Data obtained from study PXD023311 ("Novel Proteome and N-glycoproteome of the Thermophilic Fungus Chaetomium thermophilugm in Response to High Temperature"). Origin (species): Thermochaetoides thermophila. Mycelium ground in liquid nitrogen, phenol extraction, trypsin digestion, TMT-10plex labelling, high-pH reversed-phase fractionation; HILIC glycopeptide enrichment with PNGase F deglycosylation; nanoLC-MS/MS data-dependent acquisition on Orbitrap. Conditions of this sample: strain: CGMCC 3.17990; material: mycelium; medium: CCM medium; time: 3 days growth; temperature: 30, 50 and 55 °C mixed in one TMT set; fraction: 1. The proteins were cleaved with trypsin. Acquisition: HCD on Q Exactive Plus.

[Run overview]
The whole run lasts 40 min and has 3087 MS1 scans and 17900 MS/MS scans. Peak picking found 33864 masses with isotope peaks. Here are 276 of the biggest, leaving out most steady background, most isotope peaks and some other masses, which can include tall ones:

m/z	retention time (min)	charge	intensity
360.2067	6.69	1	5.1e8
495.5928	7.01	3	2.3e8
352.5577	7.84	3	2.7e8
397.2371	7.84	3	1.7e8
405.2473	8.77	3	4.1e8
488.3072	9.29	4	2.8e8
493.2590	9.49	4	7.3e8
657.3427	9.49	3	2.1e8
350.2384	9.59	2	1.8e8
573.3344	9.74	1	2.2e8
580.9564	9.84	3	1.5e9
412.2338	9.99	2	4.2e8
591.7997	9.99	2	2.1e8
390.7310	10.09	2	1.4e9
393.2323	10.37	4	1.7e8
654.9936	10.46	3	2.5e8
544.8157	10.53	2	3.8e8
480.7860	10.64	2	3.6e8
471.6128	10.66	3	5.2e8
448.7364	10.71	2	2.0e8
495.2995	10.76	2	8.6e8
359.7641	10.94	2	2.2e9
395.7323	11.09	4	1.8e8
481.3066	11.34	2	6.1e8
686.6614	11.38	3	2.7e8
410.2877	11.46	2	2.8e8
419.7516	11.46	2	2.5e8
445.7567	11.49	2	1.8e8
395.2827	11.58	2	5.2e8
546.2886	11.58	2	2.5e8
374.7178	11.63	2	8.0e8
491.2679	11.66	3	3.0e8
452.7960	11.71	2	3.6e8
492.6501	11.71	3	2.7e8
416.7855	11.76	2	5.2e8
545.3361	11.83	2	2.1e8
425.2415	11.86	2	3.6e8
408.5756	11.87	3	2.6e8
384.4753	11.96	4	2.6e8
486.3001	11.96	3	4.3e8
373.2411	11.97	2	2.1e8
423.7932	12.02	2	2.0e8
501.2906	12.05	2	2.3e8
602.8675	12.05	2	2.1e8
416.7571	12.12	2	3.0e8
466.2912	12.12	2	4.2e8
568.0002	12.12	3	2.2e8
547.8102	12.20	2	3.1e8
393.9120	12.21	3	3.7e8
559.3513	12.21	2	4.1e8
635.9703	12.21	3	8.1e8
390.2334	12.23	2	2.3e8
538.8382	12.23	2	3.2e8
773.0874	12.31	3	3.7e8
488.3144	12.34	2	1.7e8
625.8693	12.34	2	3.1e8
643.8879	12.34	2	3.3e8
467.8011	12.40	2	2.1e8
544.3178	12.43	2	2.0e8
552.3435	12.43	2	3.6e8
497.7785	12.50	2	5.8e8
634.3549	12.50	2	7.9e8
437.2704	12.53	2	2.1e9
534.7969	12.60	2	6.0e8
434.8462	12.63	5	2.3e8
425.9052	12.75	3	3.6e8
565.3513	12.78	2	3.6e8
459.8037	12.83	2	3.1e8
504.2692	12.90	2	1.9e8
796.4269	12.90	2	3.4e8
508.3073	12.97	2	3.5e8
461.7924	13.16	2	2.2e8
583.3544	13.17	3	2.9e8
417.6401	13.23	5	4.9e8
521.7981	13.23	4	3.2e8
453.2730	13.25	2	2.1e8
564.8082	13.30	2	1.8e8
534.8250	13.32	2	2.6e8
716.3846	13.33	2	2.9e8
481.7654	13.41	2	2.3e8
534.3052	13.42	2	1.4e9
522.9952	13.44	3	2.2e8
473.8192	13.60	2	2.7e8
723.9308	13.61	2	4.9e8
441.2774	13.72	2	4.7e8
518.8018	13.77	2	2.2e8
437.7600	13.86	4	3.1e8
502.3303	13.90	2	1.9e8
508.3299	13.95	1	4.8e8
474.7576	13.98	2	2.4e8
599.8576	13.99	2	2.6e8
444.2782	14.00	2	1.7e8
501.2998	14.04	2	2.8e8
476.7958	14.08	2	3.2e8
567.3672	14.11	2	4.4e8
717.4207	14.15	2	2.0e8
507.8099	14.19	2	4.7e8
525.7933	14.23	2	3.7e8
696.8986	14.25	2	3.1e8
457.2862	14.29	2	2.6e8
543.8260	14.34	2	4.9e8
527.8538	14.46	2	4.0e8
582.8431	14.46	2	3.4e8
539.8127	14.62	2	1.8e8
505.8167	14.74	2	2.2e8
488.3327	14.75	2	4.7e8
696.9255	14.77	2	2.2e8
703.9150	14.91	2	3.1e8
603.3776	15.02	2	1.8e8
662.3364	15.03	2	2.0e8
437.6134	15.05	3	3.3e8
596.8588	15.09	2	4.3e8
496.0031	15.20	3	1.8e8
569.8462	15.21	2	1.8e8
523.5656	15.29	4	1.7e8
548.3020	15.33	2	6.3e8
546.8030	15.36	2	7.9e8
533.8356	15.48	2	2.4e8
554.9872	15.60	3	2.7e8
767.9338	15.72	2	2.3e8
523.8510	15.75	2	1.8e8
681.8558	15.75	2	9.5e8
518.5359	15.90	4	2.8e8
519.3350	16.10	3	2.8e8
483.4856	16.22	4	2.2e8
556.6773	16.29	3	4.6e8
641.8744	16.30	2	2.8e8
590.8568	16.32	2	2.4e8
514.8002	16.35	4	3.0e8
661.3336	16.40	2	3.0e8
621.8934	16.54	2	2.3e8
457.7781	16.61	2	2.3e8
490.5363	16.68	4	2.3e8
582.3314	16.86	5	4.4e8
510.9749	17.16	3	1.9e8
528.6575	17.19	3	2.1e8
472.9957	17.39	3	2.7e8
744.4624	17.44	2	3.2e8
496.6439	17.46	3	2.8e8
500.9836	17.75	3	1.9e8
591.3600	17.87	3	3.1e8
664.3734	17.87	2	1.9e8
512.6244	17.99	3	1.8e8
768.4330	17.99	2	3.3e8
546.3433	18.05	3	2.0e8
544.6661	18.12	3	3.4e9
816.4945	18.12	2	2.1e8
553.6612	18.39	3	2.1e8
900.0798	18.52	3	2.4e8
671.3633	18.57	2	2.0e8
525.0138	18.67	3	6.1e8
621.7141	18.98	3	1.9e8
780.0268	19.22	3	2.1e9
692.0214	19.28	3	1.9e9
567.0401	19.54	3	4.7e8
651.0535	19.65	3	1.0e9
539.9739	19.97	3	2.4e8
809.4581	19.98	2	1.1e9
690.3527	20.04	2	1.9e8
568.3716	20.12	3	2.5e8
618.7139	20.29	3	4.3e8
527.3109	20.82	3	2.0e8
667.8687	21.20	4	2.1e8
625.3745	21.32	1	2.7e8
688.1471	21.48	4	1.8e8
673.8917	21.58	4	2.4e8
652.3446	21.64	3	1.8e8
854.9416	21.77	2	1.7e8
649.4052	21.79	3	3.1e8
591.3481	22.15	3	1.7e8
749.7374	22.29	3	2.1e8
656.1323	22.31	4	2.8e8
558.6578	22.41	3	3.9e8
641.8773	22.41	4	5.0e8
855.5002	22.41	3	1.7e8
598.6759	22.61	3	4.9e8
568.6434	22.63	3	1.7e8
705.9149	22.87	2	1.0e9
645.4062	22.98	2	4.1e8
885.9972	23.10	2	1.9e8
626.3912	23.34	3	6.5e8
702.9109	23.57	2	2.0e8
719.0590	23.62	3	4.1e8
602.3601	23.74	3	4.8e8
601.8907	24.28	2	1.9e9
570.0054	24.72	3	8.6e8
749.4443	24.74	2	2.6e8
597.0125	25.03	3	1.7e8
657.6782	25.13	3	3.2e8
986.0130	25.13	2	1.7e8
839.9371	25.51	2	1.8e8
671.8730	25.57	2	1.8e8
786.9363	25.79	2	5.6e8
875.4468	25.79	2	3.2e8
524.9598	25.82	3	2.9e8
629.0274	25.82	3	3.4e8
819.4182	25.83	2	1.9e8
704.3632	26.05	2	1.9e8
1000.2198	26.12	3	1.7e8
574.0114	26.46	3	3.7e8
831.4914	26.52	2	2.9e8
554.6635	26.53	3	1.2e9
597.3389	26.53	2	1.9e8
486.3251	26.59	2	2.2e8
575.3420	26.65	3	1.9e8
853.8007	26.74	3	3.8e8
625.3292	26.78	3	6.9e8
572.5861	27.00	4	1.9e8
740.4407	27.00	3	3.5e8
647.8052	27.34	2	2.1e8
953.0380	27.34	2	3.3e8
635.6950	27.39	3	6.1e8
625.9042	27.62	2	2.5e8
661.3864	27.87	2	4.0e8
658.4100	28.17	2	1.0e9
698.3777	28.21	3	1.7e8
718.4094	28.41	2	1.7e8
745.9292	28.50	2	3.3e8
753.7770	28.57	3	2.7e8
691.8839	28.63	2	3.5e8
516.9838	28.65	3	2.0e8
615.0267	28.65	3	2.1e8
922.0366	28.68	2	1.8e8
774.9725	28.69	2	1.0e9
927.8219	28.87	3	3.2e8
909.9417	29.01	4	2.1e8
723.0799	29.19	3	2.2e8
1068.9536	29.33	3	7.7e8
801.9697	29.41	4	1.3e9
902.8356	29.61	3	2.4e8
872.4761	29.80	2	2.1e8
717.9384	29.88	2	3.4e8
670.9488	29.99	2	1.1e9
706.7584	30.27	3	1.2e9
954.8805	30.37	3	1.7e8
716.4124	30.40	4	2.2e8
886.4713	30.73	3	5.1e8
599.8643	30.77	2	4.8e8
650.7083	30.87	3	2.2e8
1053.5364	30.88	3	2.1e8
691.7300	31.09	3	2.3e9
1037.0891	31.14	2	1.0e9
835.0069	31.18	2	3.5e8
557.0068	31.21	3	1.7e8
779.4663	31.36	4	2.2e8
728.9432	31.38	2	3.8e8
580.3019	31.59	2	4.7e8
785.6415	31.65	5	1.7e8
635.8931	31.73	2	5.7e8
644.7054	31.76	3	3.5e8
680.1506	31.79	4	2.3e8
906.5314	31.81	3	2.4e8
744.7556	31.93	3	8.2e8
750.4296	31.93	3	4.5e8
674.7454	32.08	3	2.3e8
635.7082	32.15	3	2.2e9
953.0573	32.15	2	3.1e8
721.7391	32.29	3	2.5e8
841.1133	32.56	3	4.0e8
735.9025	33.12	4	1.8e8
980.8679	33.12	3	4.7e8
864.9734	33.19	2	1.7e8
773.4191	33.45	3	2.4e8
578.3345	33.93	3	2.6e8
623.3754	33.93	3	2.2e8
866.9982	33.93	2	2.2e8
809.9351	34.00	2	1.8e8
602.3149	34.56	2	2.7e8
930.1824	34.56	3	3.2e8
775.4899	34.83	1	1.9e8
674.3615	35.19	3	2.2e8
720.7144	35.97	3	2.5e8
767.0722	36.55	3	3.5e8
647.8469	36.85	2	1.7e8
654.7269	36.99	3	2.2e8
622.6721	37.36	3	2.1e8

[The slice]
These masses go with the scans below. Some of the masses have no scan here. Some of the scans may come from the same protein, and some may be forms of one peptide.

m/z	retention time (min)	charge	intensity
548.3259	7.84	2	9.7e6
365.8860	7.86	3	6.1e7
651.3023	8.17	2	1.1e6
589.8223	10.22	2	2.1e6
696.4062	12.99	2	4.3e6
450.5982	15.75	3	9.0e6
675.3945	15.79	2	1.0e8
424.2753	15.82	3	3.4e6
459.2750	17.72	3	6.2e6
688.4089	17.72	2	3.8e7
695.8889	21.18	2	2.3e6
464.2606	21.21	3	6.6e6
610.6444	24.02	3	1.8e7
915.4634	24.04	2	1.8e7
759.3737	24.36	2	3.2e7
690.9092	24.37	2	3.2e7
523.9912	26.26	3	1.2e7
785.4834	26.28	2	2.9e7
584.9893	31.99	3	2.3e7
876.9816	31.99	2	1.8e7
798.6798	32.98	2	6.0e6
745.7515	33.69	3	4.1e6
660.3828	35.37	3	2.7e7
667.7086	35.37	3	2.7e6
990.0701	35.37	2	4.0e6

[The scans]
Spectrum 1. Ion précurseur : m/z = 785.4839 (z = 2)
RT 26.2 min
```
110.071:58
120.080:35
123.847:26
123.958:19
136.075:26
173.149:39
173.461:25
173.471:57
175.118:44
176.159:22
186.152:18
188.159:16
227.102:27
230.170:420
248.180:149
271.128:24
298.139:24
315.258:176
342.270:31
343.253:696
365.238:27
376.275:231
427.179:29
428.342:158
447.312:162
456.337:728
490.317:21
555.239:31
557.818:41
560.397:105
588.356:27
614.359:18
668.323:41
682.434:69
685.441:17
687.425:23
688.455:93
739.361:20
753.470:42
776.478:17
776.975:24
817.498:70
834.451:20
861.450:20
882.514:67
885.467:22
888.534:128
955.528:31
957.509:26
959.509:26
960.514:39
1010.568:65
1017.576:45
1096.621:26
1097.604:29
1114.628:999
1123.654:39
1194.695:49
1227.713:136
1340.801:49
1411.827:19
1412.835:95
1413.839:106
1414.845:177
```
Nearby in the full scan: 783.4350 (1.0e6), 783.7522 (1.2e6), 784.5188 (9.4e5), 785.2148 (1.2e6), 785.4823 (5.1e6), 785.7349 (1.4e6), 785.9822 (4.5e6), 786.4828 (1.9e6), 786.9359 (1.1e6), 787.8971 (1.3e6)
First choice: [TMT6plex]-LIPEAEQLAK[TMT6plex] [0.99]
From: 26S proteasome regulatory subunit rpn5-like protein (CTHT_0014020, G0S1L4, Chaetomium thermophilum)
Assigned peaks:
227.102: PE internal
230.170: cleaved tag
298.139: PEA internal
315.258: a1
343.253: b1
376.275: y1
427.179: PEAE internal
428.342: a2
447.312: y2
456.337: b2
555.239: PEAEQ internal
557.818: y8(2+)
560.397: y3
614.359: y9(2+)
668.323: PEAEQL internal
682.434: b4
688.455: y4
753.470: b5
776.478: p-H2O(2+)
776.975: p-NH3(2+)
817.498: y5
882.514: b6
888.534: y6
1010.568: b7
1017.576: y7
1096.621: y8-H2O
1097.604: y8-NH3
1114.628: y8
1123.654: b8
1194.695: b9
1227.713: y9

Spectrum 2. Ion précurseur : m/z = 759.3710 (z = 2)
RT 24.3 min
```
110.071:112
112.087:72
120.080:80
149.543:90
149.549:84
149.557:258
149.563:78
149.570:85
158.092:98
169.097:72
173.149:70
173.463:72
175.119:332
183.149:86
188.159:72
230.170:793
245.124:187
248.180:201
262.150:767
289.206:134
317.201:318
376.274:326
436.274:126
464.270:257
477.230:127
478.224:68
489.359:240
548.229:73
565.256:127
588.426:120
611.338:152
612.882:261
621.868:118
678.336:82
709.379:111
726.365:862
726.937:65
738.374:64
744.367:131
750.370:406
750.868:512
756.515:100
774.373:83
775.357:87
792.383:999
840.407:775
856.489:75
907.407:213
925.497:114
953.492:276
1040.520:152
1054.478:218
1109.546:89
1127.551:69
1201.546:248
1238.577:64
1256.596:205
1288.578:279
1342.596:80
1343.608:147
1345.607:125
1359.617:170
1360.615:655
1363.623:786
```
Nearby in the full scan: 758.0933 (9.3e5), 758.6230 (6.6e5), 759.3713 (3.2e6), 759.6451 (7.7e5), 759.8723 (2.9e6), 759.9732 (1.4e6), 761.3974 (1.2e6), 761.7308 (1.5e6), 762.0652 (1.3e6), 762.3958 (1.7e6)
First choice: [TMT6plex]-SFFDNISSESR [0.99]
From: Uncharacterized protein (CTHT_0001800, G0RZ59, Chaetomium thermophilum)
Assigned peaks:
112.087: Imm-R-NH3
120.080: Imm-F
158.092: y1-NH3
175.119: y1
230.170: cleaved tag
245.124: y2-NH3
262.150: y2
289.206: a1
317.201: b1
436.274: a2
464.270: b2
478.224: y4
548.229: y5-NH3
565.256: y5
611.338: b3
678.336: y6
726.365: b4
750.370: p-H2O(2+)
750.868: p-H2O(2+) iso1
774.373: y7-H2O
775.357: y7-NH3
792.383: y7
840.407: b5
907.407: y8
925.497: a6
953.492: b6
1040.520: b7
1054.478: y9
1109.546: b8-H2O
1127.551: b8
1201.546: y10
1238.577: b9-H2O
1256.596: b9

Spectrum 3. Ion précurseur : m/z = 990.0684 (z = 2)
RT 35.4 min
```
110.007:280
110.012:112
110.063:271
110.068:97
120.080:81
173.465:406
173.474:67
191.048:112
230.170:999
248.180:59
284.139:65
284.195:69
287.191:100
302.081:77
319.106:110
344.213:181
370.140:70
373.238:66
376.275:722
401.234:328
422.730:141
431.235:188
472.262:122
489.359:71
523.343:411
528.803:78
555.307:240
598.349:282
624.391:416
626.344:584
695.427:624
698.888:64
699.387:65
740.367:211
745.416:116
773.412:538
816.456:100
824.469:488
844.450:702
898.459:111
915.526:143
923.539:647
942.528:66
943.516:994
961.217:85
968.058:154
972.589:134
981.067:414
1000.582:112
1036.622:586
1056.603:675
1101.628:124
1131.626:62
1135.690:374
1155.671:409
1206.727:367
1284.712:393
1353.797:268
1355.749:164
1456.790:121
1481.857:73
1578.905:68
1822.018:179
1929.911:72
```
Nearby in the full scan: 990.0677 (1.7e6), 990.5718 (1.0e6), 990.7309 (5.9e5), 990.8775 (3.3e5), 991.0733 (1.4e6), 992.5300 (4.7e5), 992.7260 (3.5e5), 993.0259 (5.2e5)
First choice: [TMT6plex]-GGGPGAFAVIVEATFK[TMT6plex] [0.99]
From: FAD-binding PCMH-type domain-containing protein (CTHT_0069200, G0SH96, Chaetomium thermophilum)
Assigned peaks:
120.080: Imm-F
230.170: cleaved tag
284.195: AVI internal
287.191: b1
344.213: b2
373.238: a3
376.275: y1
401.234: b3
523.343: y2
555.307: b5
598.349: a6
624.391: y3
626.344: b6
695.427: y4
745.416: a7
773.412: b7
816.456: a8
824.469: y5
844.450: b8
915.526: a9
923.539: y6
943.516: b9
981.067: p-H2O(2+)
1036.622: y7
1056.603: b10
1135.690: y8
1155.671: b11
1206.727: y9
1284.712: b12
1353.797: y10
1355.749: b13
1456.790: b14
1481.857: y12
1578.905: y13

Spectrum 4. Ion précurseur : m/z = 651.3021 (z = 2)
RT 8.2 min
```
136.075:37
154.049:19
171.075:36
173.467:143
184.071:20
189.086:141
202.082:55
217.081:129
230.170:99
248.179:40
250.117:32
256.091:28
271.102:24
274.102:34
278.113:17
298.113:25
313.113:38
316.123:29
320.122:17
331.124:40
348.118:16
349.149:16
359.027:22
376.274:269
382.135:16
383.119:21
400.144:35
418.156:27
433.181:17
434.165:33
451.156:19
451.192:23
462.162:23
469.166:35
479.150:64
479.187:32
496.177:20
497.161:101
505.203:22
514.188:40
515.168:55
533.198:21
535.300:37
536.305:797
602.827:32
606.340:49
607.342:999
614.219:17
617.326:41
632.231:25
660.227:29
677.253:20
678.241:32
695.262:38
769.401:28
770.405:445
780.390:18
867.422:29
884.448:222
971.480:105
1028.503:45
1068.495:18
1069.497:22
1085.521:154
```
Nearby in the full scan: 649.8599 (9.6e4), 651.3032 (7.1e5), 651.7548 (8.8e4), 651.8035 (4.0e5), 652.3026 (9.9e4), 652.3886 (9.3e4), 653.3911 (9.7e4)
First choice: SEGGSNYAC[Carbamidomethyl]K[TMT6plex] [0.99]
From: FAD-binding PCMH-type domain-containing protein (CTHT_0069200, G0SH96, Chaetomium thermophilum)
Assigned peaks:
136.075: Imm-Y
184.071: SN-H2O internal
189.086: a2
202.082: SN internal
217.081: b2
230.170: cleaved tag
250.117: NY-CO internal
256.091: b3-H2O
274.102: b3
278.113: NY internal
313.113: b4-H2O
316.123: GGSN internal
331.124: b4
349.149: NYA internal
376.274: y1
400.144: b5-H2O
418.156: b5
514.188: b6-H2O
515.168: b6-NH3
536.305: y2
607.342: y3
677.253: b7-H2O
678.241: b7-NH3
695.262: b7
770.405: y4
867.422: y5-NH3
884.448: y5
971.480: y6
1028.503: y7
1068.495: y8-NH3
1069.497: y8-NH3 iso1
1085.521: y8

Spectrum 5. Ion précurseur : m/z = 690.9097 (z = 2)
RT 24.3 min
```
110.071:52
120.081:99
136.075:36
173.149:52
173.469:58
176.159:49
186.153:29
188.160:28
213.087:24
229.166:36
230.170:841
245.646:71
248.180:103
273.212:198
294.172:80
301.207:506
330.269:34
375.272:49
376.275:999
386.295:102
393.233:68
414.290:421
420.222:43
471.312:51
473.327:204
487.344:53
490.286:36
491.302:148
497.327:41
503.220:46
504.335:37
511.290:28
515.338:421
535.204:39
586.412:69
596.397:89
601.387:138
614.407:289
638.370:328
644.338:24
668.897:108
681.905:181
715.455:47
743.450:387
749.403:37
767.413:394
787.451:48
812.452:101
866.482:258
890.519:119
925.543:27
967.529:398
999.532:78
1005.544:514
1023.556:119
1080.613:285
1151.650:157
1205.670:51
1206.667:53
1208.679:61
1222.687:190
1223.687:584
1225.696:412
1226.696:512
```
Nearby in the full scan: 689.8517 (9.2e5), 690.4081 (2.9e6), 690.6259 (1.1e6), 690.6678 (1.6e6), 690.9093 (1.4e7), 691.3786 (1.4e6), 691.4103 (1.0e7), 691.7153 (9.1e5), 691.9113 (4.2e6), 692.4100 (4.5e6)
First choice: [TMT6plex]-ALTVEFDK[TMT6plex] [0.99]
From: DM2 domain-containing protein (CTHT_0007300, G0RYN3, Chaetomium thermophilum)
Assigned peaks:
120.081: Imm-F
230.170: cleaved tag
273.212: a1
301.207: b1
376.275: y1
386.295: a2
414.290: b2
487.344: a3
491.302: y2
497.327: b3-H2O
515.338: b3
586.412: a4
596.397: b4-H2O
614.407: b4
638.370: y3
681.905: p-H2O(2+)
715.455: a5
743.450: b5
749.403: y4-H2O
767.413: y4
866.482: y5
890.519: b6
967.529: y6
1005.544: b7
1080.613: y7

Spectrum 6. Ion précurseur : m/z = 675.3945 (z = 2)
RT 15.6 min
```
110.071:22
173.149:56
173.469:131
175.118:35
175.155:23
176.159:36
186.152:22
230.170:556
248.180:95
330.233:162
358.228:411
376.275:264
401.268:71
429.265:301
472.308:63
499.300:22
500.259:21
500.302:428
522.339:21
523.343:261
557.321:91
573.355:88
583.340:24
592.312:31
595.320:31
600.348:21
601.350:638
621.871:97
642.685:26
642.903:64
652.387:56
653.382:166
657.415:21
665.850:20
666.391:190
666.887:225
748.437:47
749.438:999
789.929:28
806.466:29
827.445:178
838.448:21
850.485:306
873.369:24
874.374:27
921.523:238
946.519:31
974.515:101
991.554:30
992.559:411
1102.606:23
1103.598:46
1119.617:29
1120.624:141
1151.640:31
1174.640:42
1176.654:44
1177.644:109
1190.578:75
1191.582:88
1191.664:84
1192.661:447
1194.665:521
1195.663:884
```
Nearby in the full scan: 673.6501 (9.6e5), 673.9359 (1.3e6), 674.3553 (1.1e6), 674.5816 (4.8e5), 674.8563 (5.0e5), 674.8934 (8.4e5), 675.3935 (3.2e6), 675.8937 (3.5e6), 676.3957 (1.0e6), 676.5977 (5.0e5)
First choice: [TMT6plex]-QAATPEFK[TMT6plex] [0.99]
From: Serine hydroxymethyltransferase (CTHT_0016310, G0S282, Chaetomium thermophilum)
Assigned peaks:
230.170: cleaved tag
330.233: a1
358.228: b1
376.275: y1
401.268: a2
429.265: b2
472.308: a3
500.302: b3
523.343: y2
573.355: a4
583.340: b4-H2O
601.350: b4
652.387: y3
666.391: p-H2O(2+)
666.887: p-H2O(2+) iso1
749.438: y4
827.445: b6
850.485: y5
921.523: y6
946.519: a7
974.515: b7
992.559: y7

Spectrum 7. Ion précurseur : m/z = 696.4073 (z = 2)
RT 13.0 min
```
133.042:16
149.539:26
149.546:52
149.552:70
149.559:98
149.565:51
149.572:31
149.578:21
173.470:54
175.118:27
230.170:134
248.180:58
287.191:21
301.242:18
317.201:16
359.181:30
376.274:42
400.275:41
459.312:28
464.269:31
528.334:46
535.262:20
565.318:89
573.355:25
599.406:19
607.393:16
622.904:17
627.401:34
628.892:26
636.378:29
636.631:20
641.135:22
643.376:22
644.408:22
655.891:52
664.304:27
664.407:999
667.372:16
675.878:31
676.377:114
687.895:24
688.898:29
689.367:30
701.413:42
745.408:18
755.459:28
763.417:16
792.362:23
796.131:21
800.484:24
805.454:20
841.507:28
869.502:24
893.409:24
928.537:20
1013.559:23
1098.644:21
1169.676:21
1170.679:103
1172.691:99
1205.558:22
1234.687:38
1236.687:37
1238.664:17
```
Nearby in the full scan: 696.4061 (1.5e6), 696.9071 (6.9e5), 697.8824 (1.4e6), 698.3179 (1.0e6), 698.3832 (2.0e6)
First choice: [TMT6plex]-GLQVQNM[Oxidation]K[TMT6plex] [0.90]
From: Fe2OG dioxygenase domain-containing protein (CTHT_0058300, G0SCS9, Chaetomium thermophilum)
Assigned peaks:
230.170: cleaved tag
287.191: b1
376.274: y1
400.275: b2
459.312: y2-CH4SO
528.334: b3
573.355: y3-CH4SO
599.406: a4
627.401: b4
664.407: p-CH4SO(2+)
687.895: p-NH3(2+)
701.413: y4-CH4SO
755.459: b5
800.484: y5-CH4SO
841.507: a6
869.502: b6
928.537: y6-CH4SO

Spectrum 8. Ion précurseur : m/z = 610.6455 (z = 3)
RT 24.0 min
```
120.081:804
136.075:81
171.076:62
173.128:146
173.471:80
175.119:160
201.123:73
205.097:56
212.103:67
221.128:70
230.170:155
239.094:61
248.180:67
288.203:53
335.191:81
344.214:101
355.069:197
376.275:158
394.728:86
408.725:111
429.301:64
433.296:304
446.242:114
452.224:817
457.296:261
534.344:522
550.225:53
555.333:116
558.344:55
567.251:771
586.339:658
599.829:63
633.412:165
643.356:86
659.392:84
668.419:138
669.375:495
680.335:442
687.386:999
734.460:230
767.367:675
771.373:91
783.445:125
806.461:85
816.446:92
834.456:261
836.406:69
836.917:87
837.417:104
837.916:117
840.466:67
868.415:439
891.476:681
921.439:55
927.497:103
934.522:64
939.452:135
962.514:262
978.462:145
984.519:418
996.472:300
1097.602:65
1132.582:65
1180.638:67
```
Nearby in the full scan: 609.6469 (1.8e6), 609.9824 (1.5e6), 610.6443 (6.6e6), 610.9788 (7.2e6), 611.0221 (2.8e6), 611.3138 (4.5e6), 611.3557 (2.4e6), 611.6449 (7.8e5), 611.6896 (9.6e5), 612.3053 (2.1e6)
First choice: [TMT6plex]-NLETFGATSIDGGYR [0.99]
From: Uncharacterized protein (CTHT_0001800, G0RZ59, Chaetomium thermophilum)
Assigned peaks:
120.081: Imm-F
136.075: Imm-Y
173.128: SI-CO internal
175.119: y1
201.123: SI internal
205.097: FG internal
230.170: cleaved tag
344.214: b1
429.301: a2
452.224: y4
457.296: b2
550.225: y5-NH3
558.344: a3
567.251: y5
586.339: b3
659.392: a4
669.375: b4-H2O
680.335: y6
687.386: b4
767.367: y7
806.461: a5
816.446: b5-H2O
834.456: b5
868.415: y8
891.476: b6
921.439: y9-H2O
934.522: a7
939.452: y9
962.514: b7
978.462: y10-H2O
996.472: y10
1132.582: b9-H2O

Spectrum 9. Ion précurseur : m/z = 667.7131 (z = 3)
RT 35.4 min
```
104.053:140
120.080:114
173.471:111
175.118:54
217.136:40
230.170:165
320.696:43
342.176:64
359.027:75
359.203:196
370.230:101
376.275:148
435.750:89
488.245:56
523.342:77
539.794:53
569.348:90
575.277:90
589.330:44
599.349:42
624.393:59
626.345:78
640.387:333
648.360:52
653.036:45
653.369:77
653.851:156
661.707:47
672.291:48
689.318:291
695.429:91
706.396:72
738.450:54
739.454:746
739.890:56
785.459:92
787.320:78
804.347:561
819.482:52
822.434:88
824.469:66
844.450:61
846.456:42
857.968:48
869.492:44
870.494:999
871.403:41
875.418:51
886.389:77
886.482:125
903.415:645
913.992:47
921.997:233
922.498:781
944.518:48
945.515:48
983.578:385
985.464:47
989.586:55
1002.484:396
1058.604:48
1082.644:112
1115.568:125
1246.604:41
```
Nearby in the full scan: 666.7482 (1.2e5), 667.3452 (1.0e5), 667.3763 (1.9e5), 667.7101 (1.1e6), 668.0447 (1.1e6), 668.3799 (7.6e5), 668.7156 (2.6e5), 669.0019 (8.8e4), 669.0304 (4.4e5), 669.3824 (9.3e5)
First choice: [TMT6plex]-GGGPGAFAVIVEATFK[TMT6plex] + a sodium ion in place of a proton (+21.982 Da) (site open) [0.40]
From: FAD-binding PCMH-type domain-containing protein (CTHT_0069200, G0SH96, Chaetomium thermophilum), if the peptide is right
Assigned peaks:
120.080: Imm-F
230.170: cleaved tag
376.275: y1
523.342: y2
624.393: y3
626.345: b6
661.707: p-H2O(3+)
695.429: y4
844.450: b8
846.456: y5
857.968: y15(2+)
945.515: y6
1058.604: y7

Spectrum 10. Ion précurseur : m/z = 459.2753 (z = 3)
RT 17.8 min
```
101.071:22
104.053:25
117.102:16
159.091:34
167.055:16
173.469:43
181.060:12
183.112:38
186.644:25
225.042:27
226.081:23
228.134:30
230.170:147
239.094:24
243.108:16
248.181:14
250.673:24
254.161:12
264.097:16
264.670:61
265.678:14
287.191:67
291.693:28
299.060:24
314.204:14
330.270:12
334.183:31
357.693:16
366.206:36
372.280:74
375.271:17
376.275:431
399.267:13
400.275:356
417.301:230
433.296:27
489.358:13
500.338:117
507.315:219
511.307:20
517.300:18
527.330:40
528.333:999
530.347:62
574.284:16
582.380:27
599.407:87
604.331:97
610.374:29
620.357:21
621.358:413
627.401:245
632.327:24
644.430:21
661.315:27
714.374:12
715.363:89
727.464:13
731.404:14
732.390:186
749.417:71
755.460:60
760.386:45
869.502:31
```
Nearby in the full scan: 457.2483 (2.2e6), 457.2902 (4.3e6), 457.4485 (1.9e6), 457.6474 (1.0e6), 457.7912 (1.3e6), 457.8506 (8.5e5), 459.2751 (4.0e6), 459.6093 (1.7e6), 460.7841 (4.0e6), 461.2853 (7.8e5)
Relative to scan 7, this peptide measures about 16.00 Da lighter. The peaks in common include that scan's b1, b2, b3, b4, b5, b6 and y1.
First choice: [TMT6plex]-GLQVQNMK[TMT6plex] [0.99]
From: Fe2OG dioxygenase domain-containing protein (CTHT_0058300, G0SCS9, Chaetomium thermophilum)
Assigned peaks:
101.071: Imm-Q
104.053: Imm-M
228.134: QV internal
230.170: cleaved tag
243.108: QN internal
254.161: y2(2+)
287.191: b1
372.280: a2
376.275: y1
400.275: b2
500.338: a3
507.315: y2
511.307: b3-NH3
528.333: b3
599.407: a4
604.331: y3-NH3
610.374: b4-NH3
621.358: y3
627.401: b4
727.464: a5
731.404: y4-H2O
732.390: y4-NH3
749.417: y4
755.460: b5
869.502: b6

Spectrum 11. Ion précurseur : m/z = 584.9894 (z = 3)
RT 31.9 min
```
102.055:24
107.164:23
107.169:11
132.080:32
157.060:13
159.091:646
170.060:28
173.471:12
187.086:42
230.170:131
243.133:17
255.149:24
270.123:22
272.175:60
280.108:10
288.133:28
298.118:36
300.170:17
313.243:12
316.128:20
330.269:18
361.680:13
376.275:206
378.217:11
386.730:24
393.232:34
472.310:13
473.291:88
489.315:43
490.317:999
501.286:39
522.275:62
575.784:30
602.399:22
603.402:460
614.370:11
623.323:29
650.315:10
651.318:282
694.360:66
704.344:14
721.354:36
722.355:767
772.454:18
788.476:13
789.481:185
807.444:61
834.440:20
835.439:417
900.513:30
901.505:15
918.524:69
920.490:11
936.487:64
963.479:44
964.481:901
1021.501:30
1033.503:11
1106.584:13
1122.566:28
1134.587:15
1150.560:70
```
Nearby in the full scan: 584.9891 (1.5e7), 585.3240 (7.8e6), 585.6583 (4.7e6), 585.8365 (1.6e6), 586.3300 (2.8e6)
First choice: [TMT6plex]-YEEAIEWLNK[TMT6plex] [0.99]
From: asparagine--tRNA ligase (CTHT_0069950, G0SHG6, Chaetomium thermophilum)
Assigned peaks:
102.055: Imm-E
159.091: Imm-W
230.170: cleaved tag
243.133: IE internal
272.175: WL-CO internal
288.133: EW-CO internal
298.118: EW-H2O internal
300.170: WL internal
316.128: EW internal
376.275: y1
386.730: y4-NH3(2+)
393.232: b1
472.310: y2-H2O
473.291: y2-NH3
490.317: y2
522.275: b2
603.402: y3
623.323: a3
651.318: b3
694.360: a4
704.344: b4-H2O
722.355: b4
772.454: y4-NH3
789.481: y4
807.444: a5
835.439: b5
900.513: y5-H2O
918.524: y5
936.487: a6
964.481: b6
1122.566: a7
1150.560: b7

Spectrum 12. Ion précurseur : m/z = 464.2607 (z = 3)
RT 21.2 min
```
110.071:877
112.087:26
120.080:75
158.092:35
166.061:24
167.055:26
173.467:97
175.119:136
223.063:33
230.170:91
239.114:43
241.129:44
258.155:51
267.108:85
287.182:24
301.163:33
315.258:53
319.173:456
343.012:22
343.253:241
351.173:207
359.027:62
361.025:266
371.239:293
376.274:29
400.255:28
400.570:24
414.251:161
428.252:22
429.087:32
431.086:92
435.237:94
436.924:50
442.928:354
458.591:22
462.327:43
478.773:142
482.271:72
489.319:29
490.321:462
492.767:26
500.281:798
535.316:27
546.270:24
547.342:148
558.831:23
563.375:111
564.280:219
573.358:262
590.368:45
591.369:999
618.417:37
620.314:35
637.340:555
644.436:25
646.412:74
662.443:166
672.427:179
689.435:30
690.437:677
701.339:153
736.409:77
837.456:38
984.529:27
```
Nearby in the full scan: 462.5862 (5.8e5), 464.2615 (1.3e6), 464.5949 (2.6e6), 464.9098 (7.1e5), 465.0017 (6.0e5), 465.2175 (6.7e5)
First choice: [TMT6plex]-LFTVHELM[Oxidation]R [0.99]
From: 26S proteasome regulatory subunit rpn5-like protein (CTHT_0014020, G0S1L4, Chaetomium thermophilum)
Assigned peaks:
110.071: Imm-H
112.087: Imm-R-NH3
120.080: Imm-F
158.092: y1-NH3
175.119: y1
230.170: cleaved tag
239.114: HE-CO internal
258.155: y2-CH4SO
267.108: HE internal
315.258: a1
319.173: y5-CH4SO(2+)
343.253: b1
351.173: y5(2+)
371.239: y3-CH4SO
414.251: b5(2+)
435.237: y3
442.928: p-CH4SO(3+)
462.327: a2
478.773: b6(2+)
490.321: b2
500.281: y4-CH4SO
535.316: b7(2+)
546.270: y4-H2O
563.375: a3
564.280: y4
573.358: b3-H2O
591.369: b3
637.340: y5-CH4SO
662.443: a4
672.427: b4-H2O
690.437: b4
701.339: y5
736.409: y6-CH4SO
837.456: y7-CH4SO
984.529: y8-CH4SO

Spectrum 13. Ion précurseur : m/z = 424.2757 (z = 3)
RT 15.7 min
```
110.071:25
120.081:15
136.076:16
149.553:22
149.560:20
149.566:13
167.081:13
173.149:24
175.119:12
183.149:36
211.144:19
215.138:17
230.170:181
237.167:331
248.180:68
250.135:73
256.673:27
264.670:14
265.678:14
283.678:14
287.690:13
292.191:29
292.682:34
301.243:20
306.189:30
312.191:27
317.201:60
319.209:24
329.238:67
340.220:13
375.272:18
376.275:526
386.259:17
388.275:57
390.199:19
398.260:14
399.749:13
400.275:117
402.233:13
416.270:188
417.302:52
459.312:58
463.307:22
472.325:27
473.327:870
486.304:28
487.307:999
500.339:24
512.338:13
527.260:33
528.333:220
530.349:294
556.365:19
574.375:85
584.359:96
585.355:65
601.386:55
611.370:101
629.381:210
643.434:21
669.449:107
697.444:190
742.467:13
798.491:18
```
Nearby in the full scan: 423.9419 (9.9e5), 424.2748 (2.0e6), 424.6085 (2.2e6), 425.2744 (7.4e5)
First choice: no confident match

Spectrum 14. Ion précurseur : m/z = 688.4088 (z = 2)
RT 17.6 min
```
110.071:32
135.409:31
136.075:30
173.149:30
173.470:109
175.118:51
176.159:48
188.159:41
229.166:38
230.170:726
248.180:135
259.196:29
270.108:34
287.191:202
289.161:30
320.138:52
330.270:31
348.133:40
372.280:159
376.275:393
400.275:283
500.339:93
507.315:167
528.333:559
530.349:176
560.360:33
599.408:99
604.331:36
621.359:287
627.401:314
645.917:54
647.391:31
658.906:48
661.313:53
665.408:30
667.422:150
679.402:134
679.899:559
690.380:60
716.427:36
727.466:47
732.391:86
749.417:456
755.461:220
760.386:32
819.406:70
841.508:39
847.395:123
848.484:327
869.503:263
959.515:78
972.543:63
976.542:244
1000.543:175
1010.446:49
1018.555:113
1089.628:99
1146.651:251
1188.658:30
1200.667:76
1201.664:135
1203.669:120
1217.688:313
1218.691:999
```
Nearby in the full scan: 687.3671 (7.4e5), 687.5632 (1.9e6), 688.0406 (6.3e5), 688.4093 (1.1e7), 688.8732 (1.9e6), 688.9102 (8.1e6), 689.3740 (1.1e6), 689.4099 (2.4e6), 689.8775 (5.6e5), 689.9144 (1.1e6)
Same neutral mass as scan 10, at another charge and at about the same time. Shared peaks include scan 10's b3, b4, b5, b6, y1, y2, y3 and y4.
First choice: [TMT6plex]-GLQVQNMK[TMT6plex] [0.99]
From: Fe2OG dioxygenase domain-containing protein (CTHT_0058300, G0SCS9, Chaetomium thermophilum)
Assigned peaks:
230.170: cleaved tag
259.196: a1
287.191: b1
372.280: a2
376.275: y1
400.275: b2
500.339: a3
507.315: y2
528.333: b3
599.408: a4
604.331: y3-NH3
621.359: y3
627.401: b4
679.402: p-H2O(2+)
679.899: p-NH3(2+)
727.466: a5
732.391: y4-NH3
749.417: y4
755.461: b5
841.508: a6
848.484: y5
869.503: b6
959.515: y6-NH3
972.543: a7
976.542: y6
1000.543: b7
1089.628: y7

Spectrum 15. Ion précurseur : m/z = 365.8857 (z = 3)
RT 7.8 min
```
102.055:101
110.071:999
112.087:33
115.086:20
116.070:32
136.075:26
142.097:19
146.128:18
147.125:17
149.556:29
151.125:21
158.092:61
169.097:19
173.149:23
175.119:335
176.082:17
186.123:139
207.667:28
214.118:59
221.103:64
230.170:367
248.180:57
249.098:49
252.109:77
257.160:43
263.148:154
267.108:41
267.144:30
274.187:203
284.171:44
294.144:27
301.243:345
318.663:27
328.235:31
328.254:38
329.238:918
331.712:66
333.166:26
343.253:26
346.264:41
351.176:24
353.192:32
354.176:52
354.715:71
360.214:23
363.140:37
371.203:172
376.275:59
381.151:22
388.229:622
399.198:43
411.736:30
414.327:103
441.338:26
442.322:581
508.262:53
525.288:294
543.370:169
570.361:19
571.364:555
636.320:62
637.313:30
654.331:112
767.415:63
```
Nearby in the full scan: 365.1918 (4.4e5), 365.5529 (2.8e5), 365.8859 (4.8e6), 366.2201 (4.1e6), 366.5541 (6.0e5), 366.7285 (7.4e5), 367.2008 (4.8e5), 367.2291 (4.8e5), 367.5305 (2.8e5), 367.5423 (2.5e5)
First choice: [TMT6plex]-VIEHNVR [0.99]
From: 26S proteasome regulatory subunit rpn5-like protein (CTHT_0014020, G0S1L4, Chaetomium thermophilum)
Assigned peaks:
102.055: Imm-E
110.071: Imm-H
112.087: Imm-R-NH3
158.092: y1-NH3
175.119: y1
186.123: NV-CO internal
214.118: NV internal
230.170: cleaved tag
249.098: EH-H2O internal
252.109: HN internal
257.160: y2-NH3
263.148: y4(2+)
267.108: EH internal
274.187: y2
301.243: a1
318.663: y5-H2O(2+)
329.238: b1
351.176: HNV internal
354.715: b4(2+)
360.214: p-NH3(3+)
363.140: EHN-H2O internal
371.203: y3-NH3
381.151: EHN internal
388.229: y3
411.736: b5(2+)
414.327: a2
442.322: b2
508.262: y4-NH3
525.288: y4
543.370: a3
571.364: b3
636.320: y5-H2O
654.331: y5
767.415: y6

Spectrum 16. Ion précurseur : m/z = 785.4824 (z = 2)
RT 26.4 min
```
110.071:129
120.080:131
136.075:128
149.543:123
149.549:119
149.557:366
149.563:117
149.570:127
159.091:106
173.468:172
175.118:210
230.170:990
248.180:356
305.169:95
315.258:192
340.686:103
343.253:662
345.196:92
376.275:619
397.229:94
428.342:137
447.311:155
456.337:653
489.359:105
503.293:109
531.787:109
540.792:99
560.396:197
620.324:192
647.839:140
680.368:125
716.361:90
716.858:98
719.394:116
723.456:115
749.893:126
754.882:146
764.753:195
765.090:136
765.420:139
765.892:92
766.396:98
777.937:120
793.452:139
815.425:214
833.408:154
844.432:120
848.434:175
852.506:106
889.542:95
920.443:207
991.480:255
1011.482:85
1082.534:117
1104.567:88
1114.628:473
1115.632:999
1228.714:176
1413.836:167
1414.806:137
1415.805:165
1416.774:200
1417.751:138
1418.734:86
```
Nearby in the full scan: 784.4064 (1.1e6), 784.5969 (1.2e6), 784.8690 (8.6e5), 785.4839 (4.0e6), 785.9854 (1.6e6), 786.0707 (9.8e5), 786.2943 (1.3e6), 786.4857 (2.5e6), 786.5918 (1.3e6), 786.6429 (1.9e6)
The same precursor as scan 1 and at about the same time. Recurring here: that scan's b1, b2, y1, y2, y3 and y8.
First choice: [TMT6plex]-LIPEAEQLAK[TMT6plex] [0.99]
From: 26S proteasome regulatory subunit rpn5-like protein (CTHT_0014020, G0S1L4, Chaetomium thermophilum)
Assigned peaks:
230.170: cleaved tag
315.258: a1
343.253: b1
376.275: y1
428.342: a2
447.311: y2
456.337: b2
560.396: y3
1114.628: y8

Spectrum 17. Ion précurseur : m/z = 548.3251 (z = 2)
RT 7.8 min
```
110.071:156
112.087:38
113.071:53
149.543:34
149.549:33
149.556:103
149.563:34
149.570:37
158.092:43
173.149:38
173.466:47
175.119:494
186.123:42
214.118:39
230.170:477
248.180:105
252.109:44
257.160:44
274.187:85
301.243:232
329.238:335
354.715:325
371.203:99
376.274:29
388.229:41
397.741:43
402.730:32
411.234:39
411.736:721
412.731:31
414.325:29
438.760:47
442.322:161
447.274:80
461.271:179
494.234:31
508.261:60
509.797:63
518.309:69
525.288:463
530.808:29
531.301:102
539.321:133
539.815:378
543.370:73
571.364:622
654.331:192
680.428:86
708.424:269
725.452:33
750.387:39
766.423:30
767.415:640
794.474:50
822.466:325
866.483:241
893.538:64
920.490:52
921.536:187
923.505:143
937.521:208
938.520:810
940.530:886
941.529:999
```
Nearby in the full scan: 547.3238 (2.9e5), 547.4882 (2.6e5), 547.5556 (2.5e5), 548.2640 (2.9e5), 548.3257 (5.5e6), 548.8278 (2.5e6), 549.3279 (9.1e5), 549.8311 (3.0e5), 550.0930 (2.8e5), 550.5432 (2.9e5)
Same neutral mass as scan 15, at another charge and at about the same time. Shared peaks include scan 15's b4(2+), b5(2+), y1, y2, y3, y4, y5 and y6.
First choice: [TMT6plex]-VIEHNVR [0.99]
From: 26S proteasome regulatory subunit rpn5-like protein (CTHT_0014020, G0S1L4, Chaetomium thermophilum)
Assigned peaks:
110.071: Imm-H
112.087: Imm-R-NH3
158.092: y1-NH3
175.119: y1
186.123: NV-CO internal
214.118: NV internal
230.170: cleaved tag
252.109: HN internal
257.160: y2-NH3
274.187: y2
301.243: a1
329.238: b1
354.715: b4(2+)
371.203: y3-NH3
388.229: y3
402.730: b5-H2O(2+)
411.736: b5(2+)
414.325: a2
442.322: b2
461.271: b6(2+)
494.234: IEHN internal
508.261: y4-NH3
525.288: y4
539.321: p-H2O(2+)
539.815: p-NH3(2+)
543.370: a3
571.364: b3
654.331: y5
680.428: a4
708.424: b4
750.387: y6-NH3
767.415: y6
794.474: a5
822.466: b5
893.538: a6
921.536: b6

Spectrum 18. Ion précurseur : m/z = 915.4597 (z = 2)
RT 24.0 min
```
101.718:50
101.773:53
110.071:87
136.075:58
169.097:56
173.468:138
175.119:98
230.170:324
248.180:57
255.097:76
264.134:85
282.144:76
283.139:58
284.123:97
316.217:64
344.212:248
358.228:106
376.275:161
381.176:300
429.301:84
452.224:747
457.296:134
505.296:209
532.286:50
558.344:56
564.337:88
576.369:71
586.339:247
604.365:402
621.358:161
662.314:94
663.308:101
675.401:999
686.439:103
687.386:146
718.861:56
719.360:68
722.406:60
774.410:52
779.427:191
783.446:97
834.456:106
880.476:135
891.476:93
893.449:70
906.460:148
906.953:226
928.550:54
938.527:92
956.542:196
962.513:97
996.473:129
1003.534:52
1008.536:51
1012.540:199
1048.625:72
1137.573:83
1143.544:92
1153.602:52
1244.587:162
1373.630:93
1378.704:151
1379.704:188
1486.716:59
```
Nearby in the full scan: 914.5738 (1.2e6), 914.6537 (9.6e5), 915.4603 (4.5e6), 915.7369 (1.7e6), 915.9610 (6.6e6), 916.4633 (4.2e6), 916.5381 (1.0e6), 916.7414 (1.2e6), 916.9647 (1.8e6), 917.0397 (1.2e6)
The same neutral mass as scan 8, in a different charge state and at about the same time. The peaks in common include scan 8's b3, b4, b5, b6, b7, y1, y4 and y10.
First choice: [TMT6plex]-NLETFGATSIDGGYR [0.99]
From: Uncharacterized protein (CTHT_0001800, G0RZ59, Chaetomium thermophilum)
Assigned peaks:
136.075: Imm-Y
175.119: y1
230.170: cleaved tag
316.217: a1
344.212: b1
429.301: a2
452.224: y4
457.296: b2
558.344: a3
586.339: b3
663.308: y6-NH3
687.386: b4
834.456: b5
891.476: b6
906.460: p-H2O(2+)
906.953: p-NH3(2+)
962.513: b7
996.473: y10
1143.544: y11
1244.587: y12
1373.630: y13
1378.704: b11
1379.704: b11 iso1
1486.716: y14

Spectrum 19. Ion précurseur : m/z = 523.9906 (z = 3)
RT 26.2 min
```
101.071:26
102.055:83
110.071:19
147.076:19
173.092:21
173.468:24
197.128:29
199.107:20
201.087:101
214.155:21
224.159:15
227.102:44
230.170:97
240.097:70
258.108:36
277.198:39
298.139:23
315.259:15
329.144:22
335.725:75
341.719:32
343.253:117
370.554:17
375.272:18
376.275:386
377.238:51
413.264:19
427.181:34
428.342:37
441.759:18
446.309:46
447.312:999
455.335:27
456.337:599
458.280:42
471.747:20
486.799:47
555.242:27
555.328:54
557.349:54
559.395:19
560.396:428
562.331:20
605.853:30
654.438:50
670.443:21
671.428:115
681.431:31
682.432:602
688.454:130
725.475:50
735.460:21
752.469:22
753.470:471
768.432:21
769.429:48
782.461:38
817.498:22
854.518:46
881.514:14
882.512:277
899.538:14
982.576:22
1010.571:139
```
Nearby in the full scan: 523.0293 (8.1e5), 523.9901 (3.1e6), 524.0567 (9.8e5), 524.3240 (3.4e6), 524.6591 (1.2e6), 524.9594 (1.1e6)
The same neutral mass as scan 16, in a different charge state and at about the same time. The peaks in common include scan 16's b1, b2, y1, y2 and y3.
First choice: [TMT6plex]-LIPEAEQLAK[TMT6plex] [0.99]
From: 26S proteasome regulatory subunit rpn5-like protein (CTHT_0014020, G0S1L4, Chaetomium thermophilum)
Assigned peaks:
101.071: Imm-Q
102.055: Imm-E
173.092: EA-CO internal
199.107: PE-CO internal
201.087: EA internal
224.159: y2(2+)
227.102: PE internal
230.170: cleaved tag
240.097: EQ-H2O internal
258.108: EQ internal
298.139: PEA internal
315.259: a1
329.144: AEQ internal
343.253: b1
376.275: y1
427.181: PEAE internal
428.342: a2
447.312: y2
456.337: b2
555.242: PEAEQ internal
560.396: y3
654.438: a4
670.443: y4-H2O
671.428: y4-NH3
682.432: b4
688.454: y4
725.475: a5
735.460: b5-H2O
753.470: b5
817.498: y5
854.518: a6
882.512: b6
982.576: a7
1010.571: b7

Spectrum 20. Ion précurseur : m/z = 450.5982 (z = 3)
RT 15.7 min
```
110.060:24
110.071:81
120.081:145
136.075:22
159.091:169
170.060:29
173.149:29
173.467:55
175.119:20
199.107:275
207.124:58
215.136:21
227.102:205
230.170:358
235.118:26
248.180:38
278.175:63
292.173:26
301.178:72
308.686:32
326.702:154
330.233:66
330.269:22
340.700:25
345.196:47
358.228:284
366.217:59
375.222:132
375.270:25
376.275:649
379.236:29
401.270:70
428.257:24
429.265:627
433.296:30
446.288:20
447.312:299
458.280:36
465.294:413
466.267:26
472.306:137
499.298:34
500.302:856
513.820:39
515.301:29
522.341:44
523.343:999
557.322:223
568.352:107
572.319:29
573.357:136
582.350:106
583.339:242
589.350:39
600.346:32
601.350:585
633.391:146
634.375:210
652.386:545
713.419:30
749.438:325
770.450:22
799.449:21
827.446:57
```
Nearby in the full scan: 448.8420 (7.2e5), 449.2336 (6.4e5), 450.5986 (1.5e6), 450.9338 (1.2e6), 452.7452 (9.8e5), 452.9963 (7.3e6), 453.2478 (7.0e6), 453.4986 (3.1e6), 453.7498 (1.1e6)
Same neutral mass as scan 6, in a different charge state and at about the same time. The peaks in common include scan 6's b2, b3, b4, b6, y1, y2, y3 and y4.
First choice: [TMT6plex]-QAATPEFK[TMT6plex] [0.99]
From: Serine hydroxymethyltransferase (CTHT_0016310, G0S282, Chaetomium thermophilum)
Assigned peaks:
120.081: Imm-F
199.107: TP internal
227.102: PE internal
230.170: cleaved tag
330.233: a1
358.228: b1
366.217: y4-H2O(2+)
375.222: y4(2+)
376.275: y1
401.270: a2
429.265: b2
472.306: a3
500.302: b3
523.343: y2
573.357: a4
583.339: b4-H2O
601.350: b4
634.375: y3-H2O
652.386: y3
749.438: y4
799.449: a6
827.446: b6
Probably mixed in: [TMT6plex]-DLGGK[TMT6plex]PHWAK[TMT6plex], charge 4, m/z 449.77; its peaks: y2 447.312, b2 458.280, b3 515.301, b4 572.319, y3 633.391, y4 770.450

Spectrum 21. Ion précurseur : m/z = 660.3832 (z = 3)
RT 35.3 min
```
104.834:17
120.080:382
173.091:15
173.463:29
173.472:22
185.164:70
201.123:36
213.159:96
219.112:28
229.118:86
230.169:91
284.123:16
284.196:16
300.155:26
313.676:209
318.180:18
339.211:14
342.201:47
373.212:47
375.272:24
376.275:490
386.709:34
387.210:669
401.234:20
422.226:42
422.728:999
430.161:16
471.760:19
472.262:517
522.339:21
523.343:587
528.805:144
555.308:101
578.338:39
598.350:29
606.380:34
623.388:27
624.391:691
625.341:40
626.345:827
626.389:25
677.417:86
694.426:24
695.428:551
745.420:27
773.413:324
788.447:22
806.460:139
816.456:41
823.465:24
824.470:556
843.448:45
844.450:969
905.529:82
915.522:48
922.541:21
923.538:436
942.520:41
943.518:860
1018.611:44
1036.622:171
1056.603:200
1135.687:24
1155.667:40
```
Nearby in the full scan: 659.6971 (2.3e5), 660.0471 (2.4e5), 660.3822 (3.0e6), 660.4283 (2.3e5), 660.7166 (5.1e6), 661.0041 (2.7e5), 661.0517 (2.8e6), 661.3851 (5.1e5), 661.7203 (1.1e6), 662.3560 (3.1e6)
Same neutral mass as scan 3, in a different charge state and at about the same time. Shared peaks include scan 3's y1, y2, y3, y4, y5, y6, y7 and y8.
First choice: [TMT6plex]-GGGPGAFAVIVEATFK[TMT6plex] [0.99]
From: FAD-binding PCMH-type domain-containing protein (CTHT_0069200, G0SH96, Chaetomium thermophilum)
Assigned peaks:
120.080: Imm-F
173.091: AT internal
185.164: VI-CO internal
201.123: VE-CO internal
213.159: VI internal
219.112: AF internal
229.118: VE internal
230.169: cleaved tag
284.196: AVI internal
300.155: VEA internal
318.180: FAV internal
339.211: y4-H2O(2+)
342.201: IVE internal
376.275: y1
401.234: b3
523.343: y2
555.308: b5
598.350: a6
606.380: y3-H2O
624.391: y3
626.345: b6
677.417: y4-H2O
695.428: y4
745.420: a7
773.413: b7
806.460: y5-H2O
816.456: a8
824.470: y5
844.450: b8
905.529: y6-H2O
915.522: a9
923.538: y6
943.518: b9
1018.611: y7-H2O
1036.622: y7
1056.603: b10
1135.687: y8
1155.667: b11

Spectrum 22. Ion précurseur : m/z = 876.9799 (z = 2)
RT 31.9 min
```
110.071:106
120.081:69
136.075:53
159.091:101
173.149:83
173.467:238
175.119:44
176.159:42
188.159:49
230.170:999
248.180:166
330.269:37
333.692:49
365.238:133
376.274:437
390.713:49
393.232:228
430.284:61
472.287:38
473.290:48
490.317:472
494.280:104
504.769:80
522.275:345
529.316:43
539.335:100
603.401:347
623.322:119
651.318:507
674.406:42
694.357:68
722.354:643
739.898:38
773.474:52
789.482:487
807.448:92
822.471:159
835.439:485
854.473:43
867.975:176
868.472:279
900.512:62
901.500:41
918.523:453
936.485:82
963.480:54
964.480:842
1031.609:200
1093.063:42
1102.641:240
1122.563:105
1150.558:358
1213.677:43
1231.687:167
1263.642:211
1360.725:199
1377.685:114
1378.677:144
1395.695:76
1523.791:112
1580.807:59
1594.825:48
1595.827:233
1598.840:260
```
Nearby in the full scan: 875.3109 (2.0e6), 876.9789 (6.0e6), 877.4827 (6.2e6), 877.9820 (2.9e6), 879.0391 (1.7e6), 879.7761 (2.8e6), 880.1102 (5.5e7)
Same neutral mass as scan 11, at another charge and at about the same time. Shared peaks include scan 11's b5, b6, b7, y1, y2, y3, y4 and y5.
First choice: [TMT6plex]-YEEAIEWLNK[TMT6plex] [0.99]
From: asparagine--tRNA ligase (CTHT_0069950, G0SHG6, Chaetomium thermophilum)
Assigned peaks:
136.075: Imm-Y
159.091: Imm-W
230.170: cleaved tag
365.238: a1
376.274: y1
393.232: b1
473.290: y2-NH3
490.317: y2
494.280: a2
522.275: b2
603.401: y3
623.322: a3
651.318: b3
694.357: a4
722.354: b4
789.482: y4
807.448: a5
835.439: b5
867.975: p-H2O(2+)
868.472: p-NH3(2+)
900.512: y5-H2O
901.500: y5-NH3
918.523: y5
936.485: a6
964.480: b6
1031.609: y6
1102.641: y7
1122.563: a7
1150.558: b7
1213.677: y8-H2O
1231.687: y8
1263.642: b8
1360.725: y9
1377.685: b9
1378.677: b9 iso1

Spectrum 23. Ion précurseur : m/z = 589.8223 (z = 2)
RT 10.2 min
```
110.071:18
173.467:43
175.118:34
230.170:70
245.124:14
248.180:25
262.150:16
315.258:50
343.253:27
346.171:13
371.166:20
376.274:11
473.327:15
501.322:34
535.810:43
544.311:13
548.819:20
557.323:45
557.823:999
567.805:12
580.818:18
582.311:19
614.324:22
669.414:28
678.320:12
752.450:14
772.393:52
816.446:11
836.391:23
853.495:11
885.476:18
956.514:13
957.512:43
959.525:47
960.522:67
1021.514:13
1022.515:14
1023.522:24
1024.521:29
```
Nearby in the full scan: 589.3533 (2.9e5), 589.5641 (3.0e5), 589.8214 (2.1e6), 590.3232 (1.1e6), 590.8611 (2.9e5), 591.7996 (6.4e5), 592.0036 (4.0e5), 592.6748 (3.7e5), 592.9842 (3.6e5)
First choice: [TMT6plex]-IGTPAM[Oxidation]TSR [0.90]
From: Serine hydroxymethyltransferase (CTHT_0016310, G0S282, Chaetomium thermophilum)
Assigned peaks:
175.118: y1
230.170: cleaved tag
245.124: y2-NH3
262.150: y2
315.258: a1
343.253: b1
346.171: y3-NH3
473.327: a3
501.322: b3
557.823: p-CH4SO(2+)
580.818: p-H2O(2+)
614.324: y6-CH4SO
669.414: b5
678.320: y6
752.450: b6-CH4SO
772.393: y8-CH4SO
816.446: b6
836.391: y8
853.495: b7-CH4SO

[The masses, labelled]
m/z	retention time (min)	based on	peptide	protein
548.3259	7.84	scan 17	[TMT6plex]-VIEHNVR	26S proteasome regulatory subunit rpn5-like protein (G0S1L4)
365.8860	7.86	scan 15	[TMT6plex]-VIEHNVR	26S proteasome regulatory subunit rpn5-like protein (G0S1L4)
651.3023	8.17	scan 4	SEGGSNYAC[Carbamidomethyl]K[TMT6plex]	FAD-binding PCMH-type domain-containing protein (G0SH96)
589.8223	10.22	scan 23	[TMT6plex]-IGTPAM[Oxidation]TSR	Serine hydroxymethyltransferase (G0S282)
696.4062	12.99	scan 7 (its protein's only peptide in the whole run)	[TMT6plex]-GLQVQNM[Oxidation]K[TMT6plex]	Fe2OG dioxygenase domain-containing protein (G0SCS9) (rests on one peptide)
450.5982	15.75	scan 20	[TMT6plex]-QAATPEFK[TMT6plex]	Serine hydroxymethyltransferase (G0S282)
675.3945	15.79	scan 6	[TMT6plex]-QAATPEFK[TMT6plex]	Serine hydroxymethyltransferase (G0S282)
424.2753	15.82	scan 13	unassigned	-
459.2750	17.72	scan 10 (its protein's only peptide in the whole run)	[TMT6plex]-GLQVQNMK[TMT6plex]	Fe2OG dioxygenase domain-containing protein (G0SCS9) (rests on one peptide)
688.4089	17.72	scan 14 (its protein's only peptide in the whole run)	[TMT6plex]-GLQVQNMK[TMT6plex]	Fe2OG dioxygenase domain-containing protein (G0SCS9) (rests on one peptide)
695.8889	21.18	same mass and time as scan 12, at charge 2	[TMT6plex]-LFTVHELM[Oxidation]R	26S proteasome regulatory subunit rpn5-like protein (G0S1L4)
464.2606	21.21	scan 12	[TMT6plex]-LFTVHELM[Oxidation]R	26S proteasome regulatory subunit rpn5-like protein (G0S1L4)
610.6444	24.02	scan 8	[TMT6plex]-NLETFGATSIDGGYR	Uncharacterized protein (G0RZ59)
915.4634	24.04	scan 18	[TMT6plex]-NLETFGATSIDGGYR	Uncharacterized protein (G0RZ59)
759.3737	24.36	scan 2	[TMT6plex]-SFFDNISSESR	Uncharacterized protein (G0RZ59)
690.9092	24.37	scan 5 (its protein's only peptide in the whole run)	[TMT6plex]-ALTVEFDK[TMT6plex]	DM2 domain-containing protein (G0RYN3) (rests on one peptide)
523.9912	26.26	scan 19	[TMT6plex]-LIPEAEQLAK[TMT6plex]	26S proteasome regulatory subunit rpn5-like protein (G0S1L4)
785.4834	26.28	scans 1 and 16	[TMT6plex]-LIPEAEQLAK[TMT6plex]	26S proteasome regulatory subunit rpn5-like protein (G0S1L4)
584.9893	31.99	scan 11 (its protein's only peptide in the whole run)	[TMT6plex]-YEEAIEWLNK[TMT6plex]	asparagine--tRNA ligase (G0SHG6) (rests on one peptide)
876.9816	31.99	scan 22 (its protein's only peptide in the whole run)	[TMT6plex]-YEEAIEWLNK[TMT6plex]	asparagine--tRNA ligase (G0SHG6) (rests on one peptide)
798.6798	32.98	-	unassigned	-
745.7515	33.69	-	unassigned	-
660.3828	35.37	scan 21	[TMT6plex]-GGGPGAFAVIVEATFK[TMT6plex]	FAD-binding PCMH-type domain-containing protein (G0SH96)
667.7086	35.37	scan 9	[TMT6plex]-GGGPGAFAVIVEATFK[TMT6plex] with a sodium ion in place of a proton (+21.982 Da); the site is not settled (only a guess)	FAD-binding PCMH-type domain-containing protein (G0SH96), if the peptide is right
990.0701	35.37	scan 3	[TMT6plex]-GGGPGAFAVIVEATFK[TMT6plex]	FAD-binding PCMH-type domain-containing protein (G0SH96)

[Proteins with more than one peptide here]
- Scans 1, 12, 15, 16, 17 and 19: 3 peptides of 26S proteasome regulatory subunit rpn5-like protein (CTHT_0014020, G0S1L4, Chaetomium thermophilum). These scans cover residues 19-28, 330-338 and 379-385 of its 493 residues.
- Scans 2, 8 and 18: 2 peptides of Uncharacterized protein (CTHT_0001800, G0RZ59, Chaetomium thermophilum). These scans cover residues 503-513 and 529-543 of its 588 residues.
- Scans 3, 4 and 21: 2 peptides of FAD-binding PCMH-type domain-containing protein (CTHT_0069200, G0SH96, Chaetomium thermophilum). These scans cover residues 38-47 and 306-321 of its 603 residues. Scan 9 may belong here too.
- Scans 6, 20 and 23: 2 peptides of Serine hydroxymethyltransferase (CTHT_0016310, G0S282, Chaetomium thermophilum). These scans cover residues 317-324 and 402-410 of its 487 residues.